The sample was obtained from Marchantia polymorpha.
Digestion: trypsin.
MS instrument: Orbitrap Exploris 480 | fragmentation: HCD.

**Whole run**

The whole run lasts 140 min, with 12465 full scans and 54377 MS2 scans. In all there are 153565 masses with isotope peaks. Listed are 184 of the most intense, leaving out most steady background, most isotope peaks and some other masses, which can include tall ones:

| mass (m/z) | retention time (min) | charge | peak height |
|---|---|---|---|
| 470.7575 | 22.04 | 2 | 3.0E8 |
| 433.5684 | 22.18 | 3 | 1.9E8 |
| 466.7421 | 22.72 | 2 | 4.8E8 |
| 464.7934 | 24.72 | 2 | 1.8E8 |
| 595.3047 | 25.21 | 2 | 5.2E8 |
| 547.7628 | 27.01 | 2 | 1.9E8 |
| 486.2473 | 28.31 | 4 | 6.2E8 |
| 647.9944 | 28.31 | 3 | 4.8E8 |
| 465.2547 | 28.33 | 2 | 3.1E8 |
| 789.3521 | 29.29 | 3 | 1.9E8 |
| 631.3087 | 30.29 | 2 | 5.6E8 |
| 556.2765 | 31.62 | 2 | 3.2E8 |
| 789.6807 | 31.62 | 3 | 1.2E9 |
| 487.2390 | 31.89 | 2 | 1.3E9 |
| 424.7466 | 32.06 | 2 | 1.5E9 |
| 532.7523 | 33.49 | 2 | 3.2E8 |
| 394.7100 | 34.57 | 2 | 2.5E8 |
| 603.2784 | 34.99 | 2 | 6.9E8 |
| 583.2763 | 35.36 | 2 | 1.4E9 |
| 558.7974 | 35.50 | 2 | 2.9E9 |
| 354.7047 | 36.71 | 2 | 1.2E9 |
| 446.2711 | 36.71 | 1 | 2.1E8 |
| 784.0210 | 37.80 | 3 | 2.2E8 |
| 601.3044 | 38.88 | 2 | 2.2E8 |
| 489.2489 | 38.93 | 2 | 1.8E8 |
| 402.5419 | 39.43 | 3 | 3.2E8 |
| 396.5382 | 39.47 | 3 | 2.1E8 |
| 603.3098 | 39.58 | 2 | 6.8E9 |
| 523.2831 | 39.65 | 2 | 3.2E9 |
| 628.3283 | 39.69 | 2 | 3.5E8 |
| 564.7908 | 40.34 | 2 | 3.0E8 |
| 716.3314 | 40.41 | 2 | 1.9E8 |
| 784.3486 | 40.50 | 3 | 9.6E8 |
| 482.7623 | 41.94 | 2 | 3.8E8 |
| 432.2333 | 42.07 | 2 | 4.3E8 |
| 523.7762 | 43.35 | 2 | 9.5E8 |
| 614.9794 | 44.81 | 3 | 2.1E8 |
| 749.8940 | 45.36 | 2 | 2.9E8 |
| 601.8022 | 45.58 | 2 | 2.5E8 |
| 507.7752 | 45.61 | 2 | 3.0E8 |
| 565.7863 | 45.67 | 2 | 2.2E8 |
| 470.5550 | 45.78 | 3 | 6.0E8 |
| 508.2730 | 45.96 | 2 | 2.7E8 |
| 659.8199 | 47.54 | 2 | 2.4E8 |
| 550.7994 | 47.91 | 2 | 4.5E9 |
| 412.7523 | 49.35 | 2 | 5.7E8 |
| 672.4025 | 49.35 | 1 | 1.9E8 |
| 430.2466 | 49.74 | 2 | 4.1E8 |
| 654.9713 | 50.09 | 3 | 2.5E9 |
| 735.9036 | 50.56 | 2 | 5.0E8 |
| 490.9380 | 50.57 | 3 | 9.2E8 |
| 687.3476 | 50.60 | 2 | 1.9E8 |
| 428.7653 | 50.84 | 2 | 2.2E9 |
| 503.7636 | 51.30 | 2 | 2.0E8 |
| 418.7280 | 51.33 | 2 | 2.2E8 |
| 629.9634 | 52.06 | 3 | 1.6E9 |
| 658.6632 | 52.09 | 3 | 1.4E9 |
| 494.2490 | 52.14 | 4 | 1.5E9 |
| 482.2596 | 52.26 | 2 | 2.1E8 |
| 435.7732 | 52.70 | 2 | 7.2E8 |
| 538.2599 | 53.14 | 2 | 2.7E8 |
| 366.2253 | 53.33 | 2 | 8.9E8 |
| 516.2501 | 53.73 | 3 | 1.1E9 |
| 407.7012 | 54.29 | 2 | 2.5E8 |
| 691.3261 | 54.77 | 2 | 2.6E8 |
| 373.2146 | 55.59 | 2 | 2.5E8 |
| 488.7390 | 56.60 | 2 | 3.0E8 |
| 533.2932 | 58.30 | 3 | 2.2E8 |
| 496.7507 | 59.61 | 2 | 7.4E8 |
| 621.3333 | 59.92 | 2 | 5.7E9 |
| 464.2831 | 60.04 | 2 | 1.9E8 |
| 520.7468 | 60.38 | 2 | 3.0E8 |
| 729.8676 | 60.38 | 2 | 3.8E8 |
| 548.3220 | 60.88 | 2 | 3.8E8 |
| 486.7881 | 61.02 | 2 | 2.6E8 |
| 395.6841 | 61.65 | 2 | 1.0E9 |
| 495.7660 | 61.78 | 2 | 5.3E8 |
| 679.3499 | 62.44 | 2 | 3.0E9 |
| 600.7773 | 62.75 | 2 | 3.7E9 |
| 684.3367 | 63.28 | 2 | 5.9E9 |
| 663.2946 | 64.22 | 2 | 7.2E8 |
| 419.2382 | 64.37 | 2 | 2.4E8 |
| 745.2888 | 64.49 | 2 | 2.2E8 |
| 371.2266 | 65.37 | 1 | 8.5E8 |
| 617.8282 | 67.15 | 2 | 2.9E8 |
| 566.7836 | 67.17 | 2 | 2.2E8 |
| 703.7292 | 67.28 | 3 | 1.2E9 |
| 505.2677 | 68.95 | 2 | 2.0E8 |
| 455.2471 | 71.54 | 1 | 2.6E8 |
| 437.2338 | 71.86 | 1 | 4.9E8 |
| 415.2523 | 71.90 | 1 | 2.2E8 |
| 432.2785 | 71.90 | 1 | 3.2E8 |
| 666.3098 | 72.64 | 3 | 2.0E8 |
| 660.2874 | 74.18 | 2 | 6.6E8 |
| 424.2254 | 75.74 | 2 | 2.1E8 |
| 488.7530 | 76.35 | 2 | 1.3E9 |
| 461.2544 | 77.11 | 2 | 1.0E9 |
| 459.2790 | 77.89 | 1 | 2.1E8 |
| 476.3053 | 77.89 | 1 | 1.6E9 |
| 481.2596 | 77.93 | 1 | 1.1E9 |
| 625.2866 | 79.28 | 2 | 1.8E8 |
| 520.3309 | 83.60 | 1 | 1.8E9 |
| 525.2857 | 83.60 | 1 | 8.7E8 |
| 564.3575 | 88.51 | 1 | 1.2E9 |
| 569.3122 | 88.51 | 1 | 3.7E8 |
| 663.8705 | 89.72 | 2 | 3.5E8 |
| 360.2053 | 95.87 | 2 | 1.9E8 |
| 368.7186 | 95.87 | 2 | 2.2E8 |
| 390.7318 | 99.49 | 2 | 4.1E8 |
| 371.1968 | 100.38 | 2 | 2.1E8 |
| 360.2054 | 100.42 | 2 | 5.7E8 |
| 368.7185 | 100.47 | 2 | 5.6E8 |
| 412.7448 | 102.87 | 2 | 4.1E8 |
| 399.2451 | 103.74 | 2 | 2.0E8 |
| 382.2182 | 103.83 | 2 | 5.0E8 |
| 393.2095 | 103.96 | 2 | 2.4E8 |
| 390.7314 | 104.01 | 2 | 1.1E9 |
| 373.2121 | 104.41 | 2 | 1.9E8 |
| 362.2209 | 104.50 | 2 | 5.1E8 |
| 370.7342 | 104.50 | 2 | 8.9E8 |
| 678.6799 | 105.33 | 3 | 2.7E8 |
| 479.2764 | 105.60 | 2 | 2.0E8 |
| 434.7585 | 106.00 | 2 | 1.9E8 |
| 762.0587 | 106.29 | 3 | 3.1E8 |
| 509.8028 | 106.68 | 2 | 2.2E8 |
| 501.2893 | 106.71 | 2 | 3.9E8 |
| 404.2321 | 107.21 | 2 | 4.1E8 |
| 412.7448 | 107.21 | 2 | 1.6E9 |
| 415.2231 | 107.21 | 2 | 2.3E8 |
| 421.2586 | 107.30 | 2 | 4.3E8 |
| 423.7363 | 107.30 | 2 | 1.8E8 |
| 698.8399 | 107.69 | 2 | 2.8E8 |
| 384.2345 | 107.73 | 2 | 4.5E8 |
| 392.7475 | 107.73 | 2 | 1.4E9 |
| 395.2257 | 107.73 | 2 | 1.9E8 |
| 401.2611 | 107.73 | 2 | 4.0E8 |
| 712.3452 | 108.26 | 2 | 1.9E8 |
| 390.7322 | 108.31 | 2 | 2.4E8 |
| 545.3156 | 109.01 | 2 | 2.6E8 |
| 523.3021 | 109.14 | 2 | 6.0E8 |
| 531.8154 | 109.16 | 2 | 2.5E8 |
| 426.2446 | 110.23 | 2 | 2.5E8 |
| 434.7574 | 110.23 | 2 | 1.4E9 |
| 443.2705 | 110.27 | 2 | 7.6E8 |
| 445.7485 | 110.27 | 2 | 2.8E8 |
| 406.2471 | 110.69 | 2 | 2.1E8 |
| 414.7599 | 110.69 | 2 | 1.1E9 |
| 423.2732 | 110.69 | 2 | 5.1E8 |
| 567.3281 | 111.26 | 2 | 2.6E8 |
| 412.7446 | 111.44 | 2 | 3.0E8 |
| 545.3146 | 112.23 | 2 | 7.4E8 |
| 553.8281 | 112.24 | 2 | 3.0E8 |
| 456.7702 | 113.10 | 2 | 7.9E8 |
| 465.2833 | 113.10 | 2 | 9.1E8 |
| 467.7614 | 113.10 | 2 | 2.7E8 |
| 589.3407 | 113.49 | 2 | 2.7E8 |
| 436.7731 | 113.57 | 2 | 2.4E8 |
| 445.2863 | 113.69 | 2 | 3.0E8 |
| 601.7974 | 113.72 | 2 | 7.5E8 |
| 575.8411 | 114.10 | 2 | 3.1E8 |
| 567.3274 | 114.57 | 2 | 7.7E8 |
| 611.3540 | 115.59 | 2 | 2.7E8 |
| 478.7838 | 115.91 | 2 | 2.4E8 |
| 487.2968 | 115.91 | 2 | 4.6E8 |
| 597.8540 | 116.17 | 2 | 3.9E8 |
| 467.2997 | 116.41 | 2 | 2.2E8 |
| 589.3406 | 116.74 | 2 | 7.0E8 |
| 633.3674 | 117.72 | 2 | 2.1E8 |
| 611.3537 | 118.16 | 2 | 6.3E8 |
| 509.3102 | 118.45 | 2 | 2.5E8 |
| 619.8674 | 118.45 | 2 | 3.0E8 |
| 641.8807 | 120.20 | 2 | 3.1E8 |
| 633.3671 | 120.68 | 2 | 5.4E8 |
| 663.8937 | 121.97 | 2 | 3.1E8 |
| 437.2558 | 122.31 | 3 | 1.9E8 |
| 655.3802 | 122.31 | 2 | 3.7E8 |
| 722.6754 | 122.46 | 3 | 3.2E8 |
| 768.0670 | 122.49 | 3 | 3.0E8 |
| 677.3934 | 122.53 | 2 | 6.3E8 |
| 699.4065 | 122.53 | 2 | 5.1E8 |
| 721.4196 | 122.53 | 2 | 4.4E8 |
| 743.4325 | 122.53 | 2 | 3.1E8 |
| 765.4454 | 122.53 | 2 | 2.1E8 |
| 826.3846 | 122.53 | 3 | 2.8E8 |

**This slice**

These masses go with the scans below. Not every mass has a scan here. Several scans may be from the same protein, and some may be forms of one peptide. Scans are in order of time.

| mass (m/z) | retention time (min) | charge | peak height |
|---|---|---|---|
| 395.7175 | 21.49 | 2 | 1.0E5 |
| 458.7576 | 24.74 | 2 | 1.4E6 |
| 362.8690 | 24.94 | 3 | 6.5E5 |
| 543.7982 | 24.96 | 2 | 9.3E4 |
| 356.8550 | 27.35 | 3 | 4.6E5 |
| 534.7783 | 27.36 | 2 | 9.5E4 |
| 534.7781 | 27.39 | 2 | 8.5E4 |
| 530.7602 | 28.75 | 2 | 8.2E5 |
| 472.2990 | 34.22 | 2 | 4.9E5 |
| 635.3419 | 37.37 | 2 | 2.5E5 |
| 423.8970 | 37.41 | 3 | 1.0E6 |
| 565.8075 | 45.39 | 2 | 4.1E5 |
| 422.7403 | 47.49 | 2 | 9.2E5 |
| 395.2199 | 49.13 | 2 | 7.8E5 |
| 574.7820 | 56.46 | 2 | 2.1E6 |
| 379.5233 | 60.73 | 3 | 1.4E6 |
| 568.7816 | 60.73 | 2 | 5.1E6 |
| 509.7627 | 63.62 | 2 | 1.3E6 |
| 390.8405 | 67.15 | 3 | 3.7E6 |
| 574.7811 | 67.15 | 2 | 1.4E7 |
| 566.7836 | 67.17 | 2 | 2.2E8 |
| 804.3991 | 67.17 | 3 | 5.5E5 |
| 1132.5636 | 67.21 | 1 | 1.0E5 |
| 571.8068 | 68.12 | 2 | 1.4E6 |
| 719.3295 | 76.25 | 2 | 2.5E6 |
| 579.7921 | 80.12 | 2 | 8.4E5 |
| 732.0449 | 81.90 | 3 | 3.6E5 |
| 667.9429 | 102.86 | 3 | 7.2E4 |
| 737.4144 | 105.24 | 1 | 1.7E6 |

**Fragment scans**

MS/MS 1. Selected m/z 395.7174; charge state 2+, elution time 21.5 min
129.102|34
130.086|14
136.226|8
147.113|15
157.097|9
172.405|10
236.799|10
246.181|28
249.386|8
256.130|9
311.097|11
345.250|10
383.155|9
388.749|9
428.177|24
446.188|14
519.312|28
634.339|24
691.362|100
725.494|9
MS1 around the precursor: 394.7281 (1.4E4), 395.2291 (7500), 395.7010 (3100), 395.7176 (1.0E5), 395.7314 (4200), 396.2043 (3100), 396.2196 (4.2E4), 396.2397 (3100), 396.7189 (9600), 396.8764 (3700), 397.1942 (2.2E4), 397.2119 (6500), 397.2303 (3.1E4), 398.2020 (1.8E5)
Interpreted peaks: 129.102 a2 | 130.086 y1-NH3 | 147.113 y1 | 157.097 b2 | 246.181 y2 | 345.250 y3 | 428.177 b5-H2O | 446.188 b5 | 519.312 y5 | 634.339 y6 | 691.362 y7
First choice: VGDSSVVK (99%)

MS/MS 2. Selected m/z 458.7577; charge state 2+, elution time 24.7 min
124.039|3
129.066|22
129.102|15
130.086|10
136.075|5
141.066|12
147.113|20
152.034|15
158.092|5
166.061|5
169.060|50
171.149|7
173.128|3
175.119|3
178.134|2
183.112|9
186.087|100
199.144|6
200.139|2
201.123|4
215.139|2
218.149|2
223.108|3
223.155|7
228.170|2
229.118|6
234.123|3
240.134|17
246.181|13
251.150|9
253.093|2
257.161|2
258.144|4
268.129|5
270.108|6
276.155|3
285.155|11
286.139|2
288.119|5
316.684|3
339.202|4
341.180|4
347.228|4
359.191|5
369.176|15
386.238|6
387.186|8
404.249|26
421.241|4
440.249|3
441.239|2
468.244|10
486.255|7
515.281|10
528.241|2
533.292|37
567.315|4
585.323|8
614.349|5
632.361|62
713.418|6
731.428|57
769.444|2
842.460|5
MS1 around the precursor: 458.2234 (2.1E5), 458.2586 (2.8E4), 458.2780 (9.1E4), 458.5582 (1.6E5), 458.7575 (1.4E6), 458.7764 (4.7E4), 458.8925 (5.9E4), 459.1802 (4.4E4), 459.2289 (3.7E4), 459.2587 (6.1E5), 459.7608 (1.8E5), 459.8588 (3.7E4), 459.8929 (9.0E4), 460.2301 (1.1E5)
Interpreted peaks: 129.102 y1-H2O | 130.086 y1-NH3 | 147.113 y1 | 158.092 a2 | 169.060 b2-NH3 | 171.149 int VV-CO | 173.128 int TV-CO | 183.112 int TV-H2O | 186.087 b2 | 199.144 int VV | 201.123 int TV | 228.170 y2-H2O | 229.118 int VE | 246.181 y2 | 257.161 a3 | 258.144 y5-H2O 2+ | 268.129 b3-NH3 | 270.108 int EGT-H2O | 285.155 b3 | 286.139 int VEG | 288.119 int EGT | 316.684 y6 2+ | 347.228 y3 | 386.238 y4-H2O | 387.186 int VEGT | 404.249 y4 | 421.241 y8-H2O 2+ | 515.281 y5-H2O | 533.292 y5 | 614.349 y6-H2O | 632.361 y6 | 713.418 y7-H2O | 731.428 y7 | 842.460 y8-NH3
First choice: GQVVEGTVK (99%)

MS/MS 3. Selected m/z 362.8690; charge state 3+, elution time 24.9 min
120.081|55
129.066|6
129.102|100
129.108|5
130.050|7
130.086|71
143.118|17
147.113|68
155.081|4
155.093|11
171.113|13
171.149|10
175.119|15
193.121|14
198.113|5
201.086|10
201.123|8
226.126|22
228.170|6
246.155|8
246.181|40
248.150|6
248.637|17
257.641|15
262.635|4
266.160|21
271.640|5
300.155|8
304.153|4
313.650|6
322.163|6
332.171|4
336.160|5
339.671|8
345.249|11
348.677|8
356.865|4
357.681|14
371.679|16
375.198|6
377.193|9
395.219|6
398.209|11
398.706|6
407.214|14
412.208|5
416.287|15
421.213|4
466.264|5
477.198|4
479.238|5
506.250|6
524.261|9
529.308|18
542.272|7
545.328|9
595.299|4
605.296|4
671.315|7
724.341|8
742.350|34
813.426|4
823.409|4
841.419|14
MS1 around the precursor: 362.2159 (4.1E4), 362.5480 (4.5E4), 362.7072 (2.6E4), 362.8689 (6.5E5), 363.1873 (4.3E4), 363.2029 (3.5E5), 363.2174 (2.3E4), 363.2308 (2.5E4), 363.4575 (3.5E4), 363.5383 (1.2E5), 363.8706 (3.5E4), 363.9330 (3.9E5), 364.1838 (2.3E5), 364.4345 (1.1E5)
Interpreted peaks: 120.081 F immonium | 129.102 y1-H2O | 130.086 y1-NH3 | 143.118 int AV-CO | 147.113 y1 | 171.113 int AV | 198.113 b3-H2O 2+ | 201.086 int EA | 228.170 y2-H2O | 246.181 y2 | 248.150 b2-H2O | 262.635 b4-H2O 2+ | 266.160 b2 | 271.640 b4 2+ | 300.155 int EAV | 336.160 b5 2+ | 345.249 y3 | 356.865 p-H2O 3+ | 371.679 b6 2+ | 395.219 b3-H2O | 412.208 b7-H2O 2+ | 416.287 y4 | 421.213 b7 2+ | 466.264 y8-H2O 2+ | 477.198 int FEEA | 524.261 b4-H2O | 542.272 b4 | 545.328 y5 | 671.315 b5 | 724.341 b6-H2O | 742.350 b6 | 813.426 a7 | 823.409 b7-H2O | 841.419 b7
First choice: HKFEEAVVK (99%)

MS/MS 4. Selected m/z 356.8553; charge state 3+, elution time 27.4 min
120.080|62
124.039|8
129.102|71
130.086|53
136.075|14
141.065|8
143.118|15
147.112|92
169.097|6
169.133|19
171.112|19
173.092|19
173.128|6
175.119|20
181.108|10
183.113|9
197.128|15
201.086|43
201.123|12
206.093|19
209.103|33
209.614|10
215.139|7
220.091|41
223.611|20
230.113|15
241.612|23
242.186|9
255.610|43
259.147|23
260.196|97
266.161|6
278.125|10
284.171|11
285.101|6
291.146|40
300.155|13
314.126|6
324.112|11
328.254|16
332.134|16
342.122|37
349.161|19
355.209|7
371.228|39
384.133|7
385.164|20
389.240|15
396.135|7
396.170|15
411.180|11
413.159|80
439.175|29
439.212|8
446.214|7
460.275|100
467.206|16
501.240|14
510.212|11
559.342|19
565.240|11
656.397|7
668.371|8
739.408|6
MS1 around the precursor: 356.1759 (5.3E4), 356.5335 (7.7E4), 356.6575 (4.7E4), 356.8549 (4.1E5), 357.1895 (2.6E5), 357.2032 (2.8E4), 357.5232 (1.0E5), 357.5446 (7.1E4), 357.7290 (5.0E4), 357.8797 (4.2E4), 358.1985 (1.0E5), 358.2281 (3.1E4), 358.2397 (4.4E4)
Interpreted peaks: 129.102 y1-H2O | 130.086 y1-NH3 | 141.065 b2-CH4SO | 143.118 int VA-CO | 147.112 y1 | 169.097 int AP | 169.133 int PV-CO | 171.112 int VA | 173.092 int AE-CO | 181.108 int HA-CO | 197.128 int PV | 201.086 int AE | 209.103 int HA | 242.186 y2-H2O | 255.610 b5 2+ | 260.196 y2 | 278.125 b3-CH4SO | 285.101 int M(ox)H | 300.155 int VAE | 314.126 a3 | 324.112 b3-H2O | 342.122 b3 | 349.161 b4-CH4SO | 371.228 y3-H2O | 385.164 a4 | 389.240 y3 | 413.159 b4 | 446.214 b5-CH4SO | 460.275 y4 | 510.212 b5 | 559.342 y5 | 656.397 y6
First choice: GM(ox)HAPVAELK (99%)

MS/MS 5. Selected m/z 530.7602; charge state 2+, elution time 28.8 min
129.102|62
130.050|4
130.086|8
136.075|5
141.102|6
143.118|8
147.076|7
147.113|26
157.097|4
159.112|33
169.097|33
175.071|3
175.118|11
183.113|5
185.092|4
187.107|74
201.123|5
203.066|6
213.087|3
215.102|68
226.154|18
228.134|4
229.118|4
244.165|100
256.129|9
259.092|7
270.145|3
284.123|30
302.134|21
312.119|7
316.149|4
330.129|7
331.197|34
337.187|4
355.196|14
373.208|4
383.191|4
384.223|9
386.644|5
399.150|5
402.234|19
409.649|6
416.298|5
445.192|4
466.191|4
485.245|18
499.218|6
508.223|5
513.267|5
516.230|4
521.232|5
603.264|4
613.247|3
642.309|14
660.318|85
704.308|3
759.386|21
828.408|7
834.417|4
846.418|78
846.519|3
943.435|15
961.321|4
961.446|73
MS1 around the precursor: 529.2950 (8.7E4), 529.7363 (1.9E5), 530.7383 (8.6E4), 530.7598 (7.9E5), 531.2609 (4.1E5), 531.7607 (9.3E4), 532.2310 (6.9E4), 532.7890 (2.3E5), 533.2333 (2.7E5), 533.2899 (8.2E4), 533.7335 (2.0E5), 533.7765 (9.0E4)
Interpreted peaks: 129.102 y1-H2O | 130.086 y1-NH3 | 147.113 y1 | 157.097 int SP-CO | 175.071 int DS-CO | 185.092 int SP | 187.107 a2 | 201.123 int VE-CO | 203.066 int DS | 215.102 b2 | 226.154 y2-H2O | 229.118 int VE | 244.165 y2 | 256.129 int ASP | 259.092 int EE | 284.123 b3-H2O | 302.134 b3 | 312.119 int EEA-H2O | 316.149 int SVE | 330.129 int EEA | 331.197 y3 | 383.191 b4-H2O | 384.223 y4-H2O | 402.234 y4 | 445.192 int SVEE | 513.267 y5-H2O | 642.309 y6-H2O | 660.318 y6 | 759.386 y7 | 828.408 y8-H2O | 846.418 y8 | 943.435 y9-H2O | 961.446 y9
First choice: VDSVEEASPK (99%)

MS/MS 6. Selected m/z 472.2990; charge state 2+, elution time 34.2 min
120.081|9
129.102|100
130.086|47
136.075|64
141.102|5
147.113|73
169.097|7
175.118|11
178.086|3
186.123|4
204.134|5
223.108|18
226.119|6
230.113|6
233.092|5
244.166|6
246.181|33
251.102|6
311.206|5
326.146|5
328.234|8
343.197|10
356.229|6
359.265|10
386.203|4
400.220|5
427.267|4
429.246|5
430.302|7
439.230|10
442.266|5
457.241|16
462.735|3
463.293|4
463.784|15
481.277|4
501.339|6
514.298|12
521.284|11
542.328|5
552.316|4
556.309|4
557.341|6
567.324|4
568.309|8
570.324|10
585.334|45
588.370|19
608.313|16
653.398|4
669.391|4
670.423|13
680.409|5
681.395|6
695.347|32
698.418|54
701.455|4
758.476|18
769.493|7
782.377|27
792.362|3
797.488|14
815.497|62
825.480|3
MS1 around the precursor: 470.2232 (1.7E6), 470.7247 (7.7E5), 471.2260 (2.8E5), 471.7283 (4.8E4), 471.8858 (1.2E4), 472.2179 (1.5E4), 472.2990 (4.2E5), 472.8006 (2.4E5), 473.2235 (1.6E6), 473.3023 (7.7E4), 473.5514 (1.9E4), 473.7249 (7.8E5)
Interpreted peaks: 129.102 y1-H2O | 130.086 y1-NH3 | 147.113 y1 | 169.097 b2-NH3 | 186.123 b2 | 226.119 b3-NH3 | 230.113 int SAA | 246.181 y2 | 328.234 a4 | 343.197 int ISAA | 356.229 b4 | 359.265 y3 | 430.302 y4 | 463.293 p-H2O 2+ | 463.784 p-NH3 2+ | 501.339 y5 | 514.298 b6 | 557.341 a7 | 567.324 b7-H2O | 568.309 b7-NH3 | 585.334 b7 | 588.370 y6 | 670.423 a8 | 680.409 b8-H2O | 681.395 b8-NH3 | 698.418 b8 | 701.455 y7 | 758.476 y8 | 769.493 a9 | 797.488 b9 | 815.497 y9
First choice: KGGISAALVK (99%)
Likely interfering peptide: YSSSGAAFR (2+), giving 175.118 y1 | 251.102 b2 | 521.284 y5 | 608.313 y6 | 695.347 y7 | 782.377 y8

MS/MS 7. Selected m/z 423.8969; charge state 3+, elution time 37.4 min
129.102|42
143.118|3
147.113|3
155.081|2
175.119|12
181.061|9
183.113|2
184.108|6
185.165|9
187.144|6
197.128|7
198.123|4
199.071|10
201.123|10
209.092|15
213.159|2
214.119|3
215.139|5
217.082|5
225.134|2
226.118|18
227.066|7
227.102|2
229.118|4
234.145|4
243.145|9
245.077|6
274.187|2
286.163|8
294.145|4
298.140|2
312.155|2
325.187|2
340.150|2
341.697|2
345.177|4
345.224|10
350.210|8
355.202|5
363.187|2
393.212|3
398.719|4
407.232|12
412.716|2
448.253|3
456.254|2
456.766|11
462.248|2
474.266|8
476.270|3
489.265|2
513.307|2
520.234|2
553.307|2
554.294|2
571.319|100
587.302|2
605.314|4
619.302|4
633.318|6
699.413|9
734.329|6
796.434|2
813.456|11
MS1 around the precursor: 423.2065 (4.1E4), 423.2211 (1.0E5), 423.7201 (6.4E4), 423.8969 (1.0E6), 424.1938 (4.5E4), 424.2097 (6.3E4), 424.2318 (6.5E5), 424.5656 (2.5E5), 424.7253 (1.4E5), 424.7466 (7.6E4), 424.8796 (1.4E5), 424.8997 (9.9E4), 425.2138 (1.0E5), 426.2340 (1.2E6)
Interpreted peaks: 175.119 y1 | 185.165 int LV-CO | 201.123 int DL-CO | 209.092 int PE-H2O | 213.159 int LV | 214.119 int VN | 217.082 a2 | 227.066 b2-H2O | 227.102 int PE | 229.118 int DL | 243.145 int NK | 245.077 b2 | 274.187 y2 | 286.163 y5 2+ | 298.140 int PEA | 340.150 b3-H2O | 341.697 y6-NH3 2+ | 345.224 y3 | 350.210 y6 2+ | 407.232 y7 2+ | 448.253 y8-NH3 2+ | 456.254 y4-H2O | 456.766 y8 2+ | 474.266 y4 | 513.307 y9 2+ | 553.307 y5-H2O | 554.294 y5-NH3 | 571.319 y5 | 699.413 y6 | 813.456 y7
First choice: EDLVNKPEAVR (99%)

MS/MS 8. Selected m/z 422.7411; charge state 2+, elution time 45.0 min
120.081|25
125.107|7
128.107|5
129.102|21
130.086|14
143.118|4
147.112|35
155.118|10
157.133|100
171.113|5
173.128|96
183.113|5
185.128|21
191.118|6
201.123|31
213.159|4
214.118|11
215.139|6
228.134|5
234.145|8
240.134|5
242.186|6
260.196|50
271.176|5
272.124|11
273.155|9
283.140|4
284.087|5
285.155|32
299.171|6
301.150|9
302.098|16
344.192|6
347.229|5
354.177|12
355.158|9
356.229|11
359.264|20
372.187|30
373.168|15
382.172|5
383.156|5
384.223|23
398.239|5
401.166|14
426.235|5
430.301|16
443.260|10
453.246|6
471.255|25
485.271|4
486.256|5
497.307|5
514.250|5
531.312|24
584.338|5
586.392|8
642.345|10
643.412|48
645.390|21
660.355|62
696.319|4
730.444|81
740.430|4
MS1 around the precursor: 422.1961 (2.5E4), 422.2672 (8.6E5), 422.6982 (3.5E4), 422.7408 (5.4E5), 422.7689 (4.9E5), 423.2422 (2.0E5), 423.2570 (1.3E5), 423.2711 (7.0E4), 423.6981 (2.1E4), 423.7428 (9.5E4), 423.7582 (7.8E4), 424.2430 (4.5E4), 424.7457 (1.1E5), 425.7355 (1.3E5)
Interpreted peaks: 129.102 y1-H2O | 130.086 y1-NH3 | 147.112 y1 | 157.133 a2 | 185.128 b2 | 242.186 y2-H2O | 260.196 y2 | 272.124 int GDV | 284.087 int EGD-H2O | 302.098 int EGD | 359.264 y3 | 401.166 int EGDV | 531.312 y5 | 642.345 y6-H2O | 660.355 y6
First choice: ALEGDVIK (85%)
Likely interfering peptide: LSGGVAVIK (2+), giving 201.123 b2 | 430.301 y4 | 485.271 b6 | 584.338 b7 | 586.392 y6 | 643.412 y7 | 730.444 y8

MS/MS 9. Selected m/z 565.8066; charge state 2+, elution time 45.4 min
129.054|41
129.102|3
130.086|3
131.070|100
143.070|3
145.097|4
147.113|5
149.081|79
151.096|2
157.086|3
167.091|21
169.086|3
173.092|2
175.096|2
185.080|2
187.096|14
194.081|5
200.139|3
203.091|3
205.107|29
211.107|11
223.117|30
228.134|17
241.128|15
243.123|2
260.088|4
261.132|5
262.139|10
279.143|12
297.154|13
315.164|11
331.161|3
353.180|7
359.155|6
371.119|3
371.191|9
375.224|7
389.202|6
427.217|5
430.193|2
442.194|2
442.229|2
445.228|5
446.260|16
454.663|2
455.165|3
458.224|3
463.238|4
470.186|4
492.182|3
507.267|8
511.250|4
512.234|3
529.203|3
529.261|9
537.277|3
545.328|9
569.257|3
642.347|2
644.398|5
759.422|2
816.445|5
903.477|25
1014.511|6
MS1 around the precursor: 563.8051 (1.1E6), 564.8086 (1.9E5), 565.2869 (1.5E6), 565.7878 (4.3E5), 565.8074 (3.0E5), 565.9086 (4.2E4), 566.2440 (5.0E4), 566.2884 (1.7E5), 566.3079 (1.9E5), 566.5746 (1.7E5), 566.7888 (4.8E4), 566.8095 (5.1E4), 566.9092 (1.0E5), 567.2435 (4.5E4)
Interpreted peaks: 129.102 y1-H2O | 130.086 y1-NH3 | 147.113 y1 | 200.139 a2 | 211.107 b2-NH3 | 228.134 b2 | 260.088 int SGD | 262.139 y2 | 297.154 b3-H2O | 315.164 b3 | 359.155 int SGDV | 371.191 int GDVV | 375.224 y3 | 446.260 y4 | 470.186 b5-NH3 | 507.267 y10-H2O 2+ | 545.328 y5 | 569.257 b6-NH3 | 644.398 y6 | 759.422 y7 | 816.445 y8 | 903.477 y9 | 1014.511 y10-NH3
First choice: VQSGDVVAIDK (99%)

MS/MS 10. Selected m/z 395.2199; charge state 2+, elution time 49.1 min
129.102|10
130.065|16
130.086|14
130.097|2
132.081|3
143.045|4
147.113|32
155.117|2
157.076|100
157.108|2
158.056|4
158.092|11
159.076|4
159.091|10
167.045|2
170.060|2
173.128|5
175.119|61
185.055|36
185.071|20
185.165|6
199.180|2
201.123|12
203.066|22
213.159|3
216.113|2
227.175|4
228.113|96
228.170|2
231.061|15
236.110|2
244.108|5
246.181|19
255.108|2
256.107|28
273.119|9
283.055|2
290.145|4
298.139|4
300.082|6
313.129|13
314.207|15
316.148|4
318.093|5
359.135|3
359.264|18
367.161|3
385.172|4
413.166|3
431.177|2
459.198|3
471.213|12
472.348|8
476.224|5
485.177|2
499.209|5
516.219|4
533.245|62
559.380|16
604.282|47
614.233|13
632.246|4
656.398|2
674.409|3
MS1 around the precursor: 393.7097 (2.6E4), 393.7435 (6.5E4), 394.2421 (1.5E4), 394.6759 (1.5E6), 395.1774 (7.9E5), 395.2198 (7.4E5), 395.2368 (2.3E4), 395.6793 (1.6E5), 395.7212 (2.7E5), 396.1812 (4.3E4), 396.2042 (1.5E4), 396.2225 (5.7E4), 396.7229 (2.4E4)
Interpreted peaks: 129.102 y1-H2O | 130.086 y1-NH3 | 147.113 y1 | 203.066 a2 | 228.170 y2-H2O | 231.061 b2 | 246.181 y2 | 300.082 b3-H2O | 318.093 b3 | 359.264 y3 | 413.166 b4-H2O | 431.177 b4 | 472.348 y4 | 559.380 y5 | 656.398 y6-H2O | 674.409 y6
First choice: DDSILVK (99%)

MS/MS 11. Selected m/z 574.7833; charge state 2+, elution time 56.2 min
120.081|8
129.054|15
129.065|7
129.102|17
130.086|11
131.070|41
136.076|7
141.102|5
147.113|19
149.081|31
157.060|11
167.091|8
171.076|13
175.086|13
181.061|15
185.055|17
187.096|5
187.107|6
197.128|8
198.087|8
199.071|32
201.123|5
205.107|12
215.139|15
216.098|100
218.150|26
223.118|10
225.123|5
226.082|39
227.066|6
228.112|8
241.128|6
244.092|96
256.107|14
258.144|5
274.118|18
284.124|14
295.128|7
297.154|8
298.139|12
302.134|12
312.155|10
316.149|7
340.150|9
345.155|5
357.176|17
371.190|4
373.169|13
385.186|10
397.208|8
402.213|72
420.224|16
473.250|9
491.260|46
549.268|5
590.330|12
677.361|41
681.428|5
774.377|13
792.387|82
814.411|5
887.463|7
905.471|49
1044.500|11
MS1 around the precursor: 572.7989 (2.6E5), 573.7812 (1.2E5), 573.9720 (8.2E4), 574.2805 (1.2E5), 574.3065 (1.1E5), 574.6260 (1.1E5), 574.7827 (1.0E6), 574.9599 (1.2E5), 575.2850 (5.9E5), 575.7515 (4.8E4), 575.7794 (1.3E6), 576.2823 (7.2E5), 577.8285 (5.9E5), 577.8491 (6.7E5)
Interpreted peaks: 129.102 y1-H2O | 130.086 y1-NH3 | 147.113 y1 | 187.107 int SV | 201.123 y2-NH3 | 216.098 a2 | 218.150 y2 | 226.082 b2-H2O | 227.066 b2-NH3 | 244.092 b2 | 258.144 int SVA | 274.118 int AW(ox) | 284.124 int DSV-H2O | 298.139 int IDS-H2O | 302.134 int DSV | 316.149 int IDS | 340.150 b3-NH3 | 345.155 int AW(ox)A | 357.176 b3 | 373.169 int DSVA | 402.213 y3-H2O | 420.224 y3 | 473.250 y4-H2O | 491.260 y4 | 590.330 y5 | 677.361 y6 | 774.377 y7-H2O | 792.387 y7 | 887.463 y8-H2O | 905.471 y8
First choice: NEIDSVAW(ox)AK (90%)

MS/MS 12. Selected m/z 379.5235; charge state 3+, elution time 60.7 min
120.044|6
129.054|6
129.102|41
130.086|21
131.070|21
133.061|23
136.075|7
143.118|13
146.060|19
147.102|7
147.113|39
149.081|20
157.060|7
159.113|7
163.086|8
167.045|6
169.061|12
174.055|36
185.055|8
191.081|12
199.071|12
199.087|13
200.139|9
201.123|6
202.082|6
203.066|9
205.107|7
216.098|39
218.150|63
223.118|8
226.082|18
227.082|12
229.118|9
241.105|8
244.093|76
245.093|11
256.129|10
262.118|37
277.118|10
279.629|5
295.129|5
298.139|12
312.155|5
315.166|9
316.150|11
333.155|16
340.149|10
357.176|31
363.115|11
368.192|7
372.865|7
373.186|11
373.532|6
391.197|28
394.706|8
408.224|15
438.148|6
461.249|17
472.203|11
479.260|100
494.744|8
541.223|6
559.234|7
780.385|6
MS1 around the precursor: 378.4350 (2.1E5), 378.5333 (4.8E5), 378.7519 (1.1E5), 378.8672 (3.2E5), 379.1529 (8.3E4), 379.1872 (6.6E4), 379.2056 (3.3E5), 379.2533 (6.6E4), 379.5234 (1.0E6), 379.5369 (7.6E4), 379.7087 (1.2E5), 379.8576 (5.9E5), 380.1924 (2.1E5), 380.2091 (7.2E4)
Compared with scan 11, the neutral mass is about 12.00 Da lighter. Shared peaks include that scan's b2, b3, y1 and y2. Moved by the same mass: scan 11's y3 to 408.224, y4 to 479.260, y7 to 780.385.
Interpreted peaks: 129.102 y1-H2O | 130.086 y1-NH3 | 147.113 y1 | 185.055 int DS-H2O | 200.139 y2-H2O | 201.123 y2-NH3 | 203.066 int DS | 216.098 a2 | 218.150 y2 | 226.082 b2-H2O | 229.118 int ID | 244.093 b2 | 262.118 int AW(kyn) | 298.139 int IDS-H2O | 316.150 int IDS | 333.155 int AW(kyn)A | 340.149 b3-NH3 | 357.176 b3 | 391.197 y3-NH3 | 408.224 y3 | 461.249 y4-H2O | 472.203 b4 | 479.260 y4 | 541.223 b5-H2O | 559.234 b5 | 780.385 y7
First choice: NEIDSVAW(kyn)AK (90%)

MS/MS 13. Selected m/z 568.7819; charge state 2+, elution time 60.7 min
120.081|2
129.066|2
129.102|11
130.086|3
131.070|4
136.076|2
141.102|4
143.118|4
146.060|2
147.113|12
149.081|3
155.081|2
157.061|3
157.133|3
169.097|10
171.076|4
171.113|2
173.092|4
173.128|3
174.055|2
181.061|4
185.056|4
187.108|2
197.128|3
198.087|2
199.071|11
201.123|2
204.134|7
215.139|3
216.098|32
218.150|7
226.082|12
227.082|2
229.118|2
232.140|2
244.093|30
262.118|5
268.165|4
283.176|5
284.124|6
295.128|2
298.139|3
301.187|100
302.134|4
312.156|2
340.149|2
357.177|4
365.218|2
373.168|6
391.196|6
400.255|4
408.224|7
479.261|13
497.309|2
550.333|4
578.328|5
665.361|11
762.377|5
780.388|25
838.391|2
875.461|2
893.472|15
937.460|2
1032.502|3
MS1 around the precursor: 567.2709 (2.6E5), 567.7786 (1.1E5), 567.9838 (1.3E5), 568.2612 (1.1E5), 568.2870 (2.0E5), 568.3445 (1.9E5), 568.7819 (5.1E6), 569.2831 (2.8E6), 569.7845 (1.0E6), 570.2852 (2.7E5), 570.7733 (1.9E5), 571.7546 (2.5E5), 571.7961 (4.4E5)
Same neutral mass as scan 12, in a different charge state and at about the same time. Recurring here: scan 12's b2, b3, y1, y2, y3, y4 and y7.
Interpreted peaks: 129.102 y1-H2O | 130.086 y1-NH3 | 143.118 int VA-CO | 147.113 y1 | 169.097 int SV-H2O | 171.113 int VA | 187.108 int SV | 201.123 y2-NH3 | 216.098 a2 | 218.150 y2 | 226.082 b2-H2O | 229.118 int ID | 244.093 b2 | 262.118 int AW(kyn) | 284.124 int DSV-H2O | 302.134 int DSV | 340.149 b3-NH3 | 357.177 b3 | 391.196 y3-NH3 | 408.224 y3 | 479.261 y4 | 578.328 y5 | 665.361 y6 | 762.377 y7-H2O | 780.388 y7 | 875.461 y8-H2O | 893.472 y8
First choice: NEIDSVAW(kyn)AK (90%)

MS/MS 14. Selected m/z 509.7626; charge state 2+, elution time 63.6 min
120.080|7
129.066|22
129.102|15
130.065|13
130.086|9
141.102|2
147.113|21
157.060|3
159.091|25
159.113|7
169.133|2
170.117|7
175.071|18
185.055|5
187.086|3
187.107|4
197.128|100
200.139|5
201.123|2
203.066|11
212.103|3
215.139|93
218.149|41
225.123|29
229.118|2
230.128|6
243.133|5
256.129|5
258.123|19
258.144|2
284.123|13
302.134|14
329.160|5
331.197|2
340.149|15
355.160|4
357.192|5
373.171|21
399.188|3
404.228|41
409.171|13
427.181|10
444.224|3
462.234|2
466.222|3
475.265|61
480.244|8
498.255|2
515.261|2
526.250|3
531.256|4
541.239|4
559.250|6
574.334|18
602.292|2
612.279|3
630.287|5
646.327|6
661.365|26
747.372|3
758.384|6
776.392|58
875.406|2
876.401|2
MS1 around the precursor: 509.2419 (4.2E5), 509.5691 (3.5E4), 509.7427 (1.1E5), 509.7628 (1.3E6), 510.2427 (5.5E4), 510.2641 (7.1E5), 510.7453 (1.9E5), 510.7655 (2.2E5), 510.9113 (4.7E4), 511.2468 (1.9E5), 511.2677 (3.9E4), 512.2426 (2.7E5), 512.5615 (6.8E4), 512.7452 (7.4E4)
Interpreted peaks: 129.102 y1-H2O | 130.086 y1-NH3 | 147.113 y1 | 159.091 W immonium | 159.113 int SV-CO | 175.071 int DS-CO | 185.055 int DS-H2O | 187.107 int SV | 200.139 y2-H2O | 201.123 y2-NH3 | 203.066 int DS | 215.139 a2 | 218.149 y2 | 225.123 b2-H2O | 229.118 int ID | 230.128 int AW-CO | 243.133 b2 | 258.123 int AW | 258.144 int SVA | 284.123 int DSV-H2O | 302.134 int DSV | 329.160 int AWA | 340.149 b3-H2O | 357.192 int VAW | 373.171 int DSVA | 404.228 y3 | 427.181 b4-H2O | 444.224 int SVAW | 475.265 y4 | 526.250 b5-H2O | 574.334 y5 | 661.365 y6 | 758.384 y7-H2O | 776.392 y7
First choice: EIDSVAWAK (99%)

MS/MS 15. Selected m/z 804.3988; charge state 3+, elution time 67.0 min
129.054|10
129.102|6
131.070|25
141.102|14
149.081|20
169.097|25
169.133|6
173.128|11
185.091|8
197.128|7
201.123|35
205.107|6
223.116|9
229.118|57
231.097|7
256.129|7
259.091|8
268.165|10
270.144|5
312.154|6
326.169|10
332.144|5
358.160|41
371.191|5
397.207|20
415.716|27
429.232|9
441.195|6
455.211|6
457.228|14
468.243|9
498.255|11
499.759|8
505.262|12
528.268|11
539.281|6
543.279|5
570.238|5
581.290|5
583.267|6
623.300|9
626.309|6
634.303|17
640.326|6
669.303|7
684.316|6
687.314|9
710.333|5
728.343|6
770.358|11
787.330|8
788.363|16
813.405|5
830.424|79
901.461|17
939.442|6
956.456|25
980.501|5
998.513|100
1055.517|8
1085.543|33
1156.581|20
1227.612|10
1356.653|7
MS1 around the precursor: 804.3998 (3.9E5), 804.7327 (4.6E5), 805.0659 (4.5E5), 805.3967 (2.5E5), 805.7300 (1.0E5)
Interpreted peaks: 129.102 y1-H2O | 141.102 int PA-CO | 169.097 int PA | 169.133 int PV-CO | 185.091 int SP | 197.128 int PV | 201.123 a2 | 229.118 b2 | 231.097 int TE | 256.129 int ASP | 259.091 int EE | 268.165 int PAV | 270.144 int TPA | 326.169 int PVE | 332.144 int TET | 358.160 b3 | 371.191 int AVEA | 397.207 int PAVE | 415.716 y7 2+ | 429.232 a4 | 455.211 int PVEE | 457.228 b4 | 468.243 int PAVEA | 499.759 y9 2+ | 505.262 y4 | 539.281 int PAVEAA | 543.279 y10 2+ | 583.267 int PVEEQ | 623.300 int PAPVEE | 634.303 y5 | 669.303 b6-H2O | 684.316 int PVEEQT | 687.314 b6 | 770.358 b7-H2O | 788.363 b7 | 813.405 y7-NH3 | 830.424 y7 | 901.461 y8 | 956.456 b9 | 980.501 y9-H2O | 998.513 y9 | 1055.517 b10 | 1085.543 y10 | 1156.581 y11 | 1227.612 y12 | 1356.653 y13
First choice: VEEVTETPAVEAASPAPVEEQTK (99%)

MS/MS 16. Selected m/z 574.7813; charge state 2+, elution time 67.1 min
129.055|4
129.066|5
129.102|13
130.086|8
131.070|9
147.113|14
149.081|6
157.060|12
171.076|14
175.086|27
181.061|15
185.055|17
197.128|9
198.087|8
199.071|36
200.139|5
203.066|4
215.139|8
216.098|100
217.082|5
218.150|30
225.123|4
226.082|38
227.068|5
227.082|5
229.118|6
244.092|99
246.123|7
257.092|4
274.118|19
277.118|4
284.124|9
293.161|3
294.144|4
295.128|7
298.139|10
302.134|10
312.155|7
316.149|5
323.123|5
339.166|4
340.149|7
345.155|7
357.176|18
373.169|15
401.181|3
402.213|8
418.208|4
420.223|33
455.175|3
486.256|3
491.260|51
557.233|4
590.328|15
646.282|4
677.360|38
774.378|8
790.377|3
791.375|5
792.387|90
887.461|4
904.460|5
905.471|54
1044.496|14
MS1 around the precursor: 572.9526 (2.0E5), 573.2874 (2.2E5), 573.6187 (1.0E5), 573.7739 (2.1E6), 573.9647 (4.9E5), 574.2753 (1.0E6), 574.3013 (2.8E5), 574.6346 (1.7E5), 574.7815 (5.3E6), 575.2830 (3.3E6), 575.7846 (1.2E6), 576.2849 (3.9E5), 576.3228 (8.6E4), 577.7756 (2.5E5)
The same precursor as scan 11, but 11 min later. Recurring here: scan 11's y1, y2, y3, y4, y5, y6, y7 and y8.
Interpreted peaks: 129.102 y1-H2O | 130.086 y1-NH3 | 147.113 y1 | 185.055 int DS-H2O | 200.139 y2-H2O | 203.066 int DS | 216.098 a2 | 218.150 y2 | 226.082 b2-H2O | 227.068 b2-NH3 | 229.118 int ID | 244.092 b2 | 246.123 int AW(ox)-CO | 274.118 int AW(ox) | 284.124 int DSV-H2O | 298.139 int IDS-H2O | 302.134 int DSV | 316.149 int IDS | 339.166 b3-H2O | 340.149 b3-NH3 | 345.155 int AW(ox)A | 357.176 b3 | 373.169 int DSVA | 402.213 y3-H2O | 420.223 y3 | 455.175 b4-NH3 | 491.260 y4 | 590.328 y5 | 677.360 y6 | 774.378 y7-H2O | 792.387 y7 | 887.461 y8-H2O | 905.471 y8
First choice: NEIDSVAW(ox)AK (90%)

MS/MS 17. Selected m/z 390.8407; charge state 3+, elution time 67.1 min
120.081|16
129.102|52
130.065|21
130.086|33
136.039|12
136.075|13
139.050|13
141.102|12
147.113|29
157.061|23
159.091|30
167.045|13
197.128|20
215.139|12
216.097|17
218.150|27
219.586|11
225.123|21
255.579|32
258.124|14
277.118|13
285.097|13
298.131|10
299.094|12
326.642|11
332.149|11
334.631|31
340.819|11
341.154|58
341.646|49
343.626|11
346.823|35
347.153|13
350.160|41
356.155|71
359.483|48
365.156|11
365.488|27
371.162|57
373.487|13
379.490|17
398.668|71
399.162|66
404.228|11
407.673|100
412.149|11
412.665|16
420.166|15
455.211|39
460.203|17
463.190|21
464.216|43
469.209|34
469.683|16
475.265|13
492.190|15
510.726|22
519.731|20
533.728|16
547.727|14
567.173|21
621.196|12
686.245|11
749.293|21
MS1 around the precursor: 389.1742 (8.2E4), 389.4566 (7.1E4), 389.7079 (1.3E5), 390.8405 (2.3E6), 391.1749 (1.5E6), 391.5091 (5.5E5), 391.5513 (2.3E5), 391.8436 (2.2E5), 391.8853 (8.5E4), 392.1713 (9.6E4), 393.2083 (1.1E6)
Compared with scan 14, this peptide measures about 151.99 Da heavier. Recurring here: scan 14's y1, y2, y3 and y4.
Interpreted peaks: 129.102 y1-H2O | 130.086 y1-NH3 | 147.113 y1 | 159.091 W immonium | 216.097 a2 | 218.150 y2 | 398.668 y7-H2O 2+ | 399.162 y7-NH3 2+ | 404.228 y3 | 407.673 y7 2+ | 455.211 y8-H2O 2+ | 464.216 y8 2+ | 475.265 y4 | 519.731 y9-H2O 2+
First choice: NEIDSVAWAK + a calcium ion in place of two protons (+37.947 Da) (site open) (90%)

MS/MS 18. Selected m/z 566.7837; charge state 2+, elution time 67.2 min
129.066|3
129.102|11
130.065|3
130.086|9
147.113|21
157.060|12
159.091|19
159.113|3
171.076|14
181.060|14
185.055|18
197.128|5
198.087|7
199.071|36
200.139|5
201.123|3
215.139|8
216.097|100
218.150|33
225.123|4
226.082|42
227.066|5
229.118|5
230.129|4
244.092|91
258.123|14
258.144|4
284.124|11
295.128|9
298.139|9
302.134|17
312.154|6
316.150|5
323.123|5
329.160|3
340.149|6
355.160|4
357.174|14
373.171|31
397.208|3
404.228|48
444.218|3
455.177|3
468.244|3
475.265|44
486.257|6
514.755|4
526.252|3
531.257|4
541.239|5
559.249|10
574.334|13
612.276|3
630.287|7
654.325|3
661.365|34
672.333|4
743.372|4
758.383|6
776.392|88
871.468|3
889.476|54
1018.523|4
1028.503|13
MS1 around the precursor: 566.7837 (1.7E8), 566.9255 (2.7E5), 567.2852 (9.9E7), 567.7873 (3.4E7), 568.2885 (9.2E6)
Compared with scan 12, this peptide measures about 4.00 Da lighter. Recurring here: scan 12's b2, b3, y1 and y2. Shifted by that mass: that scan's y3 to 404.228, y4 to 475.265, y7 to 776.392.
Interpreted peaks: 129.102 y1-H2O | 130.086 y1-NH3 | 147.113 y1 | 159.091 W immonium | 200.139 y2-H2O | 201.123 y2-NH3 | 216.097 a2 | 218.150 y2 | 226.082 b2-H2O | 227.066 b2-NH3 | 229.118 int ID | 230.129 int AW-CO | 244.092 b2 | 258.123 int AW | 258.144 int SVA | 284.124 int DSV-H2O | 298.139 int IDS-H2O | 302.134 int DSV | 316.150 int IDS | 329.160 int AWA | 340.149 b3-NH3 | 357.174 b3 | 373.171 int DSVA | 404.228 y3 | 455.177 b4-NH3 | 475.265 y4 | 574.334 y5 | 661.365 y6 | 758.383 y7-H2O | 776.392 y7 | 871.468 y8-H2O | 889.476 y8 | 1018.523 y9
First choice: NEIDSVAWAK (99%)

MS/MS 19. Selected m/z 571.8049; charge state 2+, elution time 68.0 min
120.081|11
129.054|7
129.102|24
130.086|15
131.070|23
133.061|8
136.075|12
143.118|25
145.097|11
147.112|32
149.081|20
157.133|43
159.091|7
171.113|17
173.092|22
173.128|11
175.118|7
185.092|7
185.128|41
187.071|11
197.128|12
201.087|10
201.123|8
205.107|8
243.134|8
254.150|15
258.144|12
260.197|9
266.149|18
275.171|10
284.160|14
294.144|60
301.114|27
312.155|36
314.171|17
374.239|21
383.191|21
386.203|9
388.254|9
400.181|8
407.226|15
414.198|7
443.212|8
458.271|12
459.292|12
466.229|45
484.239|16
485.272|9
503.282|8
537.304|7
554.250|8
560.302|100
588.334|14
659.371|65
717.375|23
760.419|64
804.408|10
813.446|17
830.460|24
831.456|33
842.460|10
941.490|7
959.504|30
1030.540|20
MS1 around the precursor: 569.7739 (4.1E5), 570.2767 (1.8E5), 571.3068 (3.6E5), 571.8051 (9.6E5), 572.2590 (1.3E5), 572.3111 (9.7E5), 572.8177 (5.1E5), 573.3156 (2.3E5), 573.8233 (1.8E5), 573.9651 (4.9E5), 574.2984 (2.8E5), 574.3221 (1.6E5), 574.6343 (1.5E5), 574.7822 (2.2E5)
Interpreted peaks: 129.102 y1-H2O | 130.086 y1-NH3 | 143.118 int VA-CO | 145.097 int AT-CO | 147.112 y1 | 171.113 int VA | 173.092 int AT | 173.128 int TV-CO | 185.092 a2 | 187.071 int GE | 201.123 int TV | 258.144 int TVG | 260.197 y2 | 284.160 a3 | 294.144 b3-H2O | 301.114 int GEN | 312.155 b3 | 374.239 y3 | 383.191 b4 | 400.181 int VGEN | 407.226 y8-H2O 2+ | 414.198 int GENI | 466.229 b5-H2O | 484.239 b5 | 485.272 y4-H2O | 503.282 y4 | 560.302 y5 | 659.371 y6 | 760.419 y7 | 813.446 y8-H2O | 831.456 y8
First choice: (pyro)-QTVATVGENIK (99%)
Likely interfering peptide: LAELEEALQK (2+), giving 185.128 b2 | 275.171 y2 | 314.171 b3 | 388.254 y3 | 459.292 y4 | 588.334 y5 | 717.375 y6 | 830.460 y7 | 959.504 y8 | 1030.540 y9

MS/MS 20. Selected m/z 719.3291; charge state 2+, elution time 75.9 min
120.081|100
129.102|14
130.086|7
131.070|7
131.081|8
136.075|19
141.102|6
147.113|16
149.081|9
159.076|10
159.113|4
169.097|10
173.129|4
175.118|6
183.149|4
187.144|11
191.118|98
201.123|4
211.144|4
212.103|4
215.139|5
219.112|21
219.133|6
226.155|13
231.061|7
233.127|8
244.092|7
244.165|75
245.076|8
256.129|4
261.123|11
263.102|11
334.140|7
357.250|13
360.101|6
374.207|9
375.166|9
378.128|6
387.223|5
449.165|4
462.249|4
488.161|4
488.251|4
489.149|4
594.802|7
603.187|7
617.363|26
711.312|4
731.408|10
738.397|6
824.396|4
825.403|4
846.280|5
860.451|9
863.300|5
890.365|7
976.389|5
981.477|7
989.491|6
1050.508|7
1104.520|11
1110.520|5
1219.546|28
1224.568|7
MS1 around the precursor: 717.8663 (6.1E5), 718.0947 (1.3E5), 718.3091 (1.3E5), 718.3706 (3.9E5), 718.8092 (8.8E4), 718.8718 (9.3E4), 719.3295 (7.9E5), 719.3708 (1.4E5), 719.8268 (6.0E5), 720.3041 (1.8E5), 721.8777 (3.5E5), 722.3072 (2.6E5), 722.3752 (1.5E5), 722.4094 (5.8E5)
Interpreted peaks: 120.081 F immonium | 129.102 y1-H2O | 130.086 y1-NH3 | 136.075 Y immonium | 147.113 y1 | 183.149 int LP-CO | 191.118 a2 | 211.144 int LP | 212.103 int NP | 219.112 b2 | 226.155 y2-H2O | 231.061 int DD | 233.127 int PY-CO | 244.092 int EN | 244.165 y2 | 245.076 int DE | 261.123 int PY | 263.102 int FD | 334.140 b3 | 357.250 y3 | 360.101 int DDE | 374.207 int PYL | 375.166 int NPY | 378.128 int FDD | 449.165 b4 | 488.161 int DEEN | 488.251 int NPYL | 489.149 int DDEE | 617.363 y5 | 731.408 y6 | 860.451 y7 | 989.491 y8 | 1104.520 y9 | 1219.546 y10
First choice: AFDDEENPYLPK (99%)

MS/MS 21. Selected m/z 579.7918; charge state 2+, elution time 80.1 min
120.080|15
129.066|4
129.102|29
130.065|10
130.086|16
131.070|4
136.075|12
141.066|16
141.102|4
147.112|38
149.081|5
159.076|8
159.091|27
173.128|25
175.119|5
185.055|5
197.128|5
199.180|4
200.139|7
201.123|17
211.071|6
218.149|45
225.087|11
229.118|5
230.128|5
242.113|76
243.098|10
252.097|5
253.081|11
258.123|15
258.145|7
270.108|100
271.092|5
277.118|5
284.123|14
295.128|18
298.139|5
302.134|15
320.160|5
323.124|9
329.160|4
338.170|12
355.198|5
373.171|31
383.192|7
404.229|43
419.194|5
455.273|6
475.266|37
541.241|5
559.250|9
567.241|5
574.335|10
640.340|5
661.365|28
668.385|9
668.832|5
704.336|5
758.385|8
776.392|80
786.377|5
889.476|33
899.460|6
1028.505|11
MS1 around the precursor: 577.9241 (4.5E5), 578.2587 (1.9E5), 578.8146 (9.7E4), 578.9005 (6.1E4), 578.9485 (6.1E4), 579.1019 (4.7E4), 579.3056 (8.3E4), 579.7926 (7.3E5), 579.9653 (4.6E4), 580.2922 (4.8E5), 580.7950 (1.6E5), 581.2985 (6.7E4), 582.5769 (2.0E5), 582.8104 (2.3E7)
Compared with scan 18, this peptide measures about 26.02 Da heavier. The peaks in common include scan 18's y1, y2, y3, y4, y5, y6, y7 and y8. Moved by the same mass: scan 18's b2 to 270.108, b3 to 383.192.
Interpreted peaks: 129.102 y1-H2O | 130.086 y1-NH3 | 141.066 b1 | 147.112 y1 | 159.091 W immonium | 200.139 y2-H2O | 201.123 y2-NH3 | 218.149 y2 | 229.118 int ID | 230.128 int AW-CO | 242.113 a2 | 252.097 b2-H2O | 253.081 b2-NH3 | 258.123 int AW | 258.145 int SVA | 270.108 b2 | 284.123 int DSV-H2O | 302.134 int DSV | 329.160 int AWA | 355.198 a3 | 373.171 int DSVA | 383.192 b3 | 404.229 y3 | 475.266 y4 | 567.241 b5-H2O | 574.335 y5 | 661.365 y6 | 758.385 y7-H2O | 776.392 y7 | 889.476 y8
First choice: (+26)-NEIDSVAWAK (85%)

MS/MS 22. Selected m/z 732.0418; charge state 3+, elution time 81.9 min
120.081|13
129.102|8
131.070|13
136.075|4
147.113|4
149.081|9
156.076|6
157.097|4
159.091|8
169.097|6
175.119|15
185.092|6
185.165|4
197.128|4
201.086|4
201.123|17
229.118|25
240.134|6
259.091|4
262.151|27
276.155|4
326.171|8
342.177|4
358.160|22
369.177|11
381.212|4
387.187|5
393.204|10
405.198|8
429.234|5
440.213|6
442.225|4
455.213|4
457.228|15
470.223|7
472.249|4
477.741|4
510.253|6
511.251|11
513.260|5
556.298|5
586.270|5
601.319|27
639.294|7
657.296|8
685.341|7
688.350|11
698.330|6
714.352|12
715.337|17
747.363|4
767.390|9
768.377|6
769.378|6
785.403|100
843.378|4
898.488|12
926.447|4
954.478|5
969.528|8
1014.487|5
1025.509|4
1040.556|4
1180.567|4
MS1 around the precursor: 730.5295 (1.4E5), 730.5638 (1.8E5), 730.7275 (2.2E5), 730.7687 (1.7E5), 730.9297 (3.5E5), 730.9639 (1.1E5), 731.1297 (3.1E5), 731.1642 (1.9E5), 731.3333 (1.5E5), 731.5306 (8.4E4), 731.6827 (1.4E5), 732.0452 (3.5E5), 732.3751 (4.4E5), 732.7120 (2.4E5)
Interpreted peaks: 129.102 y1-H2O | 147.113 y1 | 157.097 int PS-CO | 169.097 int PA | 185.092 int PS | 197.128 int PV | 201.086 int AE | 201.123 a2 | 229.118 b2 | 240.134 int PAA | 259.091 int EE | 276.155 y2 | 326.171 int PVE | 358.160 b3 | 369.177 int PAAE | 381.212 int PSPV | 387.187 y3-H2O | 393.204 y7 2+ | 405.198 y3 | 429.234 a4 | 440.213 int PAAEA | 455.213 int PVEE | 457.228 b4 | 510.253 int PSPVE | 511.251 int PAAEAA | 556.298 b5 | 601.319 y5 | 639.294 int PSPVEE | 685.341 b6 | 688.350 y6 | 767.390 y7-H2O | 768.377 b7-H2O | 785.403 y7 | 898.488 y8 | 954.478 b9 | 969.528 y9 | 1025.509 b10 | 1040.556 y10
First choice: VEEVVETPAAEAAIPSPVEEK (99%)

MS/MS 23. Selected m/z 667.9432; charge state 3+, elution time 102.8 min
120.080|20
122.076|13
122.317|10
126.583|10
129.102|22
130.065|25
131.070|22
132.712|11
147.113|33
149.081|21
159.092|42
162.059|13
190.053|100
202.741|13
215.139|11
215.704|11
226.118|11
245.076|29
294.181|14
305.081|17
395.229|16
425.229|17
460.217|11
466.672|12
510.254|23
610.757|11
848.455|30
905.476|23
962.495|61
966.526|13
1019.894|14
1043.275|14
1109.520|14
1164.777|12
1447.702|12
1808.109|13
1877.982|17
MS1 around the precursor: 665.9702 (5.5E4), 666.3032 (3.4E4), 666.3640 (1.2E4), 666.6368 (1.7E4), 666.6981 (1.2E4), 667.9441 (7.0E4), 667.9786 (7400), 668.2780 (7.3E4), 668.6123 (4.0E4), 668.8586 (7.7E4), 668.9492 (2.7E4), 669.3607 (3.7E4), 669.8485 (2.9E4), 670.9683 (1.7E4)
Interpreted peaks: 120.080 F immonium | 129.102 y1-H2O | 147.113 y1 | 159.092 W immonium | 162.059 a1 | 190.053 b1 | 226.118 int PQ | 245.076 int DE | 294.181 y2 | 305.081 b2 | 395.229 y3 | 510.254 y4 | 848.455 y7 | 905.476 y8 | 962.495 y9 | 1109.520 y10
First choice: (ac)-M(ox)DEGDTWM(ox)GGPQLDTFK (99%)

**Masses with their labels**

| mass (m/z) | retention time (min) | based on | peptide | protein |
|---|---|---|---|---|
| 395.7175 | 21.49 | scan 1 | VGDSSVVK | Pyruvate kinase (A0A176WDE5) |
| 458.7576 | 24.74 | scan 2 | GQVVEGTVK | EFTS |
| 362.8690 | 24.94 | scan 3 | HKFEEAVVK | Asparagine synthetase [glutamine-hydrolyzing] (A0A176WT12) |
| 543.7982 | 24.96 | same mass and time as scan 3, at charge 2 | HKFEEAVVK | Asparagine synthetase [glutamine-hydrolyzing] (A0A176WT12) |
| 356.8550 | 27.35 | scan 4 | GM(ox)HAPVAELK | non-specific serine/threonine protein kinase (A0A2R6XW26) |
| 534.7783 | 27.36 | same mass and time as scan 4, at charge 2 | GM(ox)HAPVAELK | non-specific serine/threonine protein kinase (A0A2R6XW26) |
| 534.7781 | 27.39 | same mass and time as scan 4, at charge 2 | GM(ox)HAPVAELK | non-specific serine/threonine protein kinase (A0A2R6XW26) |
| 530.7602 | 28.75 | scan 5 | VDSVEEASPK | EFTS |
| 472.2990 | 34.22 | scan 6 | KGGISAALVK | EFTS |
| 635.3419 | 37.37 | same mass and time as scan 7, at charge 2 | EDLVNKPEAVR | EFTS |
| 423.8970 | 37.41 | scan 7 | EDLVNKPEAVR | EFTS |
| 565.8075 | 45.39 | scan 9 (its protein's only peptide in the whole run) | VQSGDVVAIDK | RuvB-like helicase (A0A176W6I0) (rests on one peptide) |
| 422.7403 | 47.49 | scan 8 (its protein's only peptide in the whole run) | ALEGDVIK | Uncharacterized protein (A0A176WIN3) (rests on one peptide) |
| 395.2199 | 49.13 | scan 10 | DDSILVK | EFTS |
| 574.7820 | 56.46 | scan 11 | NEIDSVAW(ox)AK | Dynamin-related protein 1E (A0AAF6B8B5) |
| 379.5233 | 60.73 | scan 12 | NEIDSVAW(kyn)AK | Dynamin-related protein 1E (A0AAF6B8B5) |
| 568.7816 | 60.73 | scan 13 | NEIDSVAW(kyn)AK | Dynamin-related protein 1E (A0AAF6B8B5) |
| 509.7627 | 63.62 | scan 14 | EIDSVAWAK | Dynamin-related protein 1E (A0AAF6B8B5) |
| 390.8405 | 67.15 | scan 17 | NEIDSVAWAK and a calcium ion in place of two protons (+37.947 Da), position not fixed by the fragments | Dynamin-related protein 1E (A0AAF6B8B5) |
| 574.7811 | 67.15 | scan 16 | NEIDSVAW(ox)AK | Dynamin-related protein 1E (A0AAF6B8B5) |
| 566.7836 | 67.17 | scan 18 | NEIDSVAWAK | Dynamin-related protein 1E (A0AAF6B8B5) |
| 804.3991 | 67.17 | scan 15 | VEEVTETPAVEAASPAPVEEQTK | EFTS |
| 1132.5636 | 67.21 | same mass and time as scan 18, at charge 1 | NEIDSVAWAK | Dynamin-related protein 1E (A0AAF6B8B5) |
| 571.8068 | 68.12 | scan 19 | (pyro)-QTVATVGENIK | EFTS |
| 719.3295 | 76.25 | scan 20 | AFDDEENPYLPK | Asparagine synthetase [glutamine-hydrolyzing] (A0A176WT12) |
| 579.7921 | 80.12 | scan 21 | (+26)-NEIDSVAWAK | Dynamin-related protein 1E (A0AAF6B8B5) |
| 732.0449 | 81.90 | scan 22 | VEEVVETPAAEAAIPSPVEEK | EFTS |
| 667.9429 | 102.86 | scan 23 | (ac)-M(ox)DEGDTWM(ox)GGPQLDTFK | non-specific serine/threonine protein kinase (A0A2R6XW26) |
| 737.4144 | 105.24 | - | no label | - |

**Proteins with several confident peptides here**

- Scans 2, 5, 6, 7, 10, 15, 19 and 22: 8 peptides of Elongation factor Ts, mitochondrial (EFTS, A0A176WAV9). These scans cover residues 370-378, 650-670, 943-965, 985-994, 1115-1125, 1150-1156, 1161-1171 and 1215-1224 of its 1456 residues.
- Scans 3 and 20: 2 peptides of Asparagine synthetase [glutamine-hydrolyzing] (AXG93_1154s1970, A0A176WT12). These scans cover residues 269-277 and 489-500 of its 644 residues.
- Scans 4 and 23: 2 peptides of non-specific serine/threonine protein kinase (MARPO_0001s0303, A0A2R6XW26). These scans cover residues 1-17 and 503-512 of its 582 residues.
- Scans 11, 12, 13, 14, 16, 17, 18 and 21: 2 peptides of Dynamin-related protein 1E (Mp_4g10080, A0AAF6B8B5). These scans cover residues 600-609 of its 646 residues.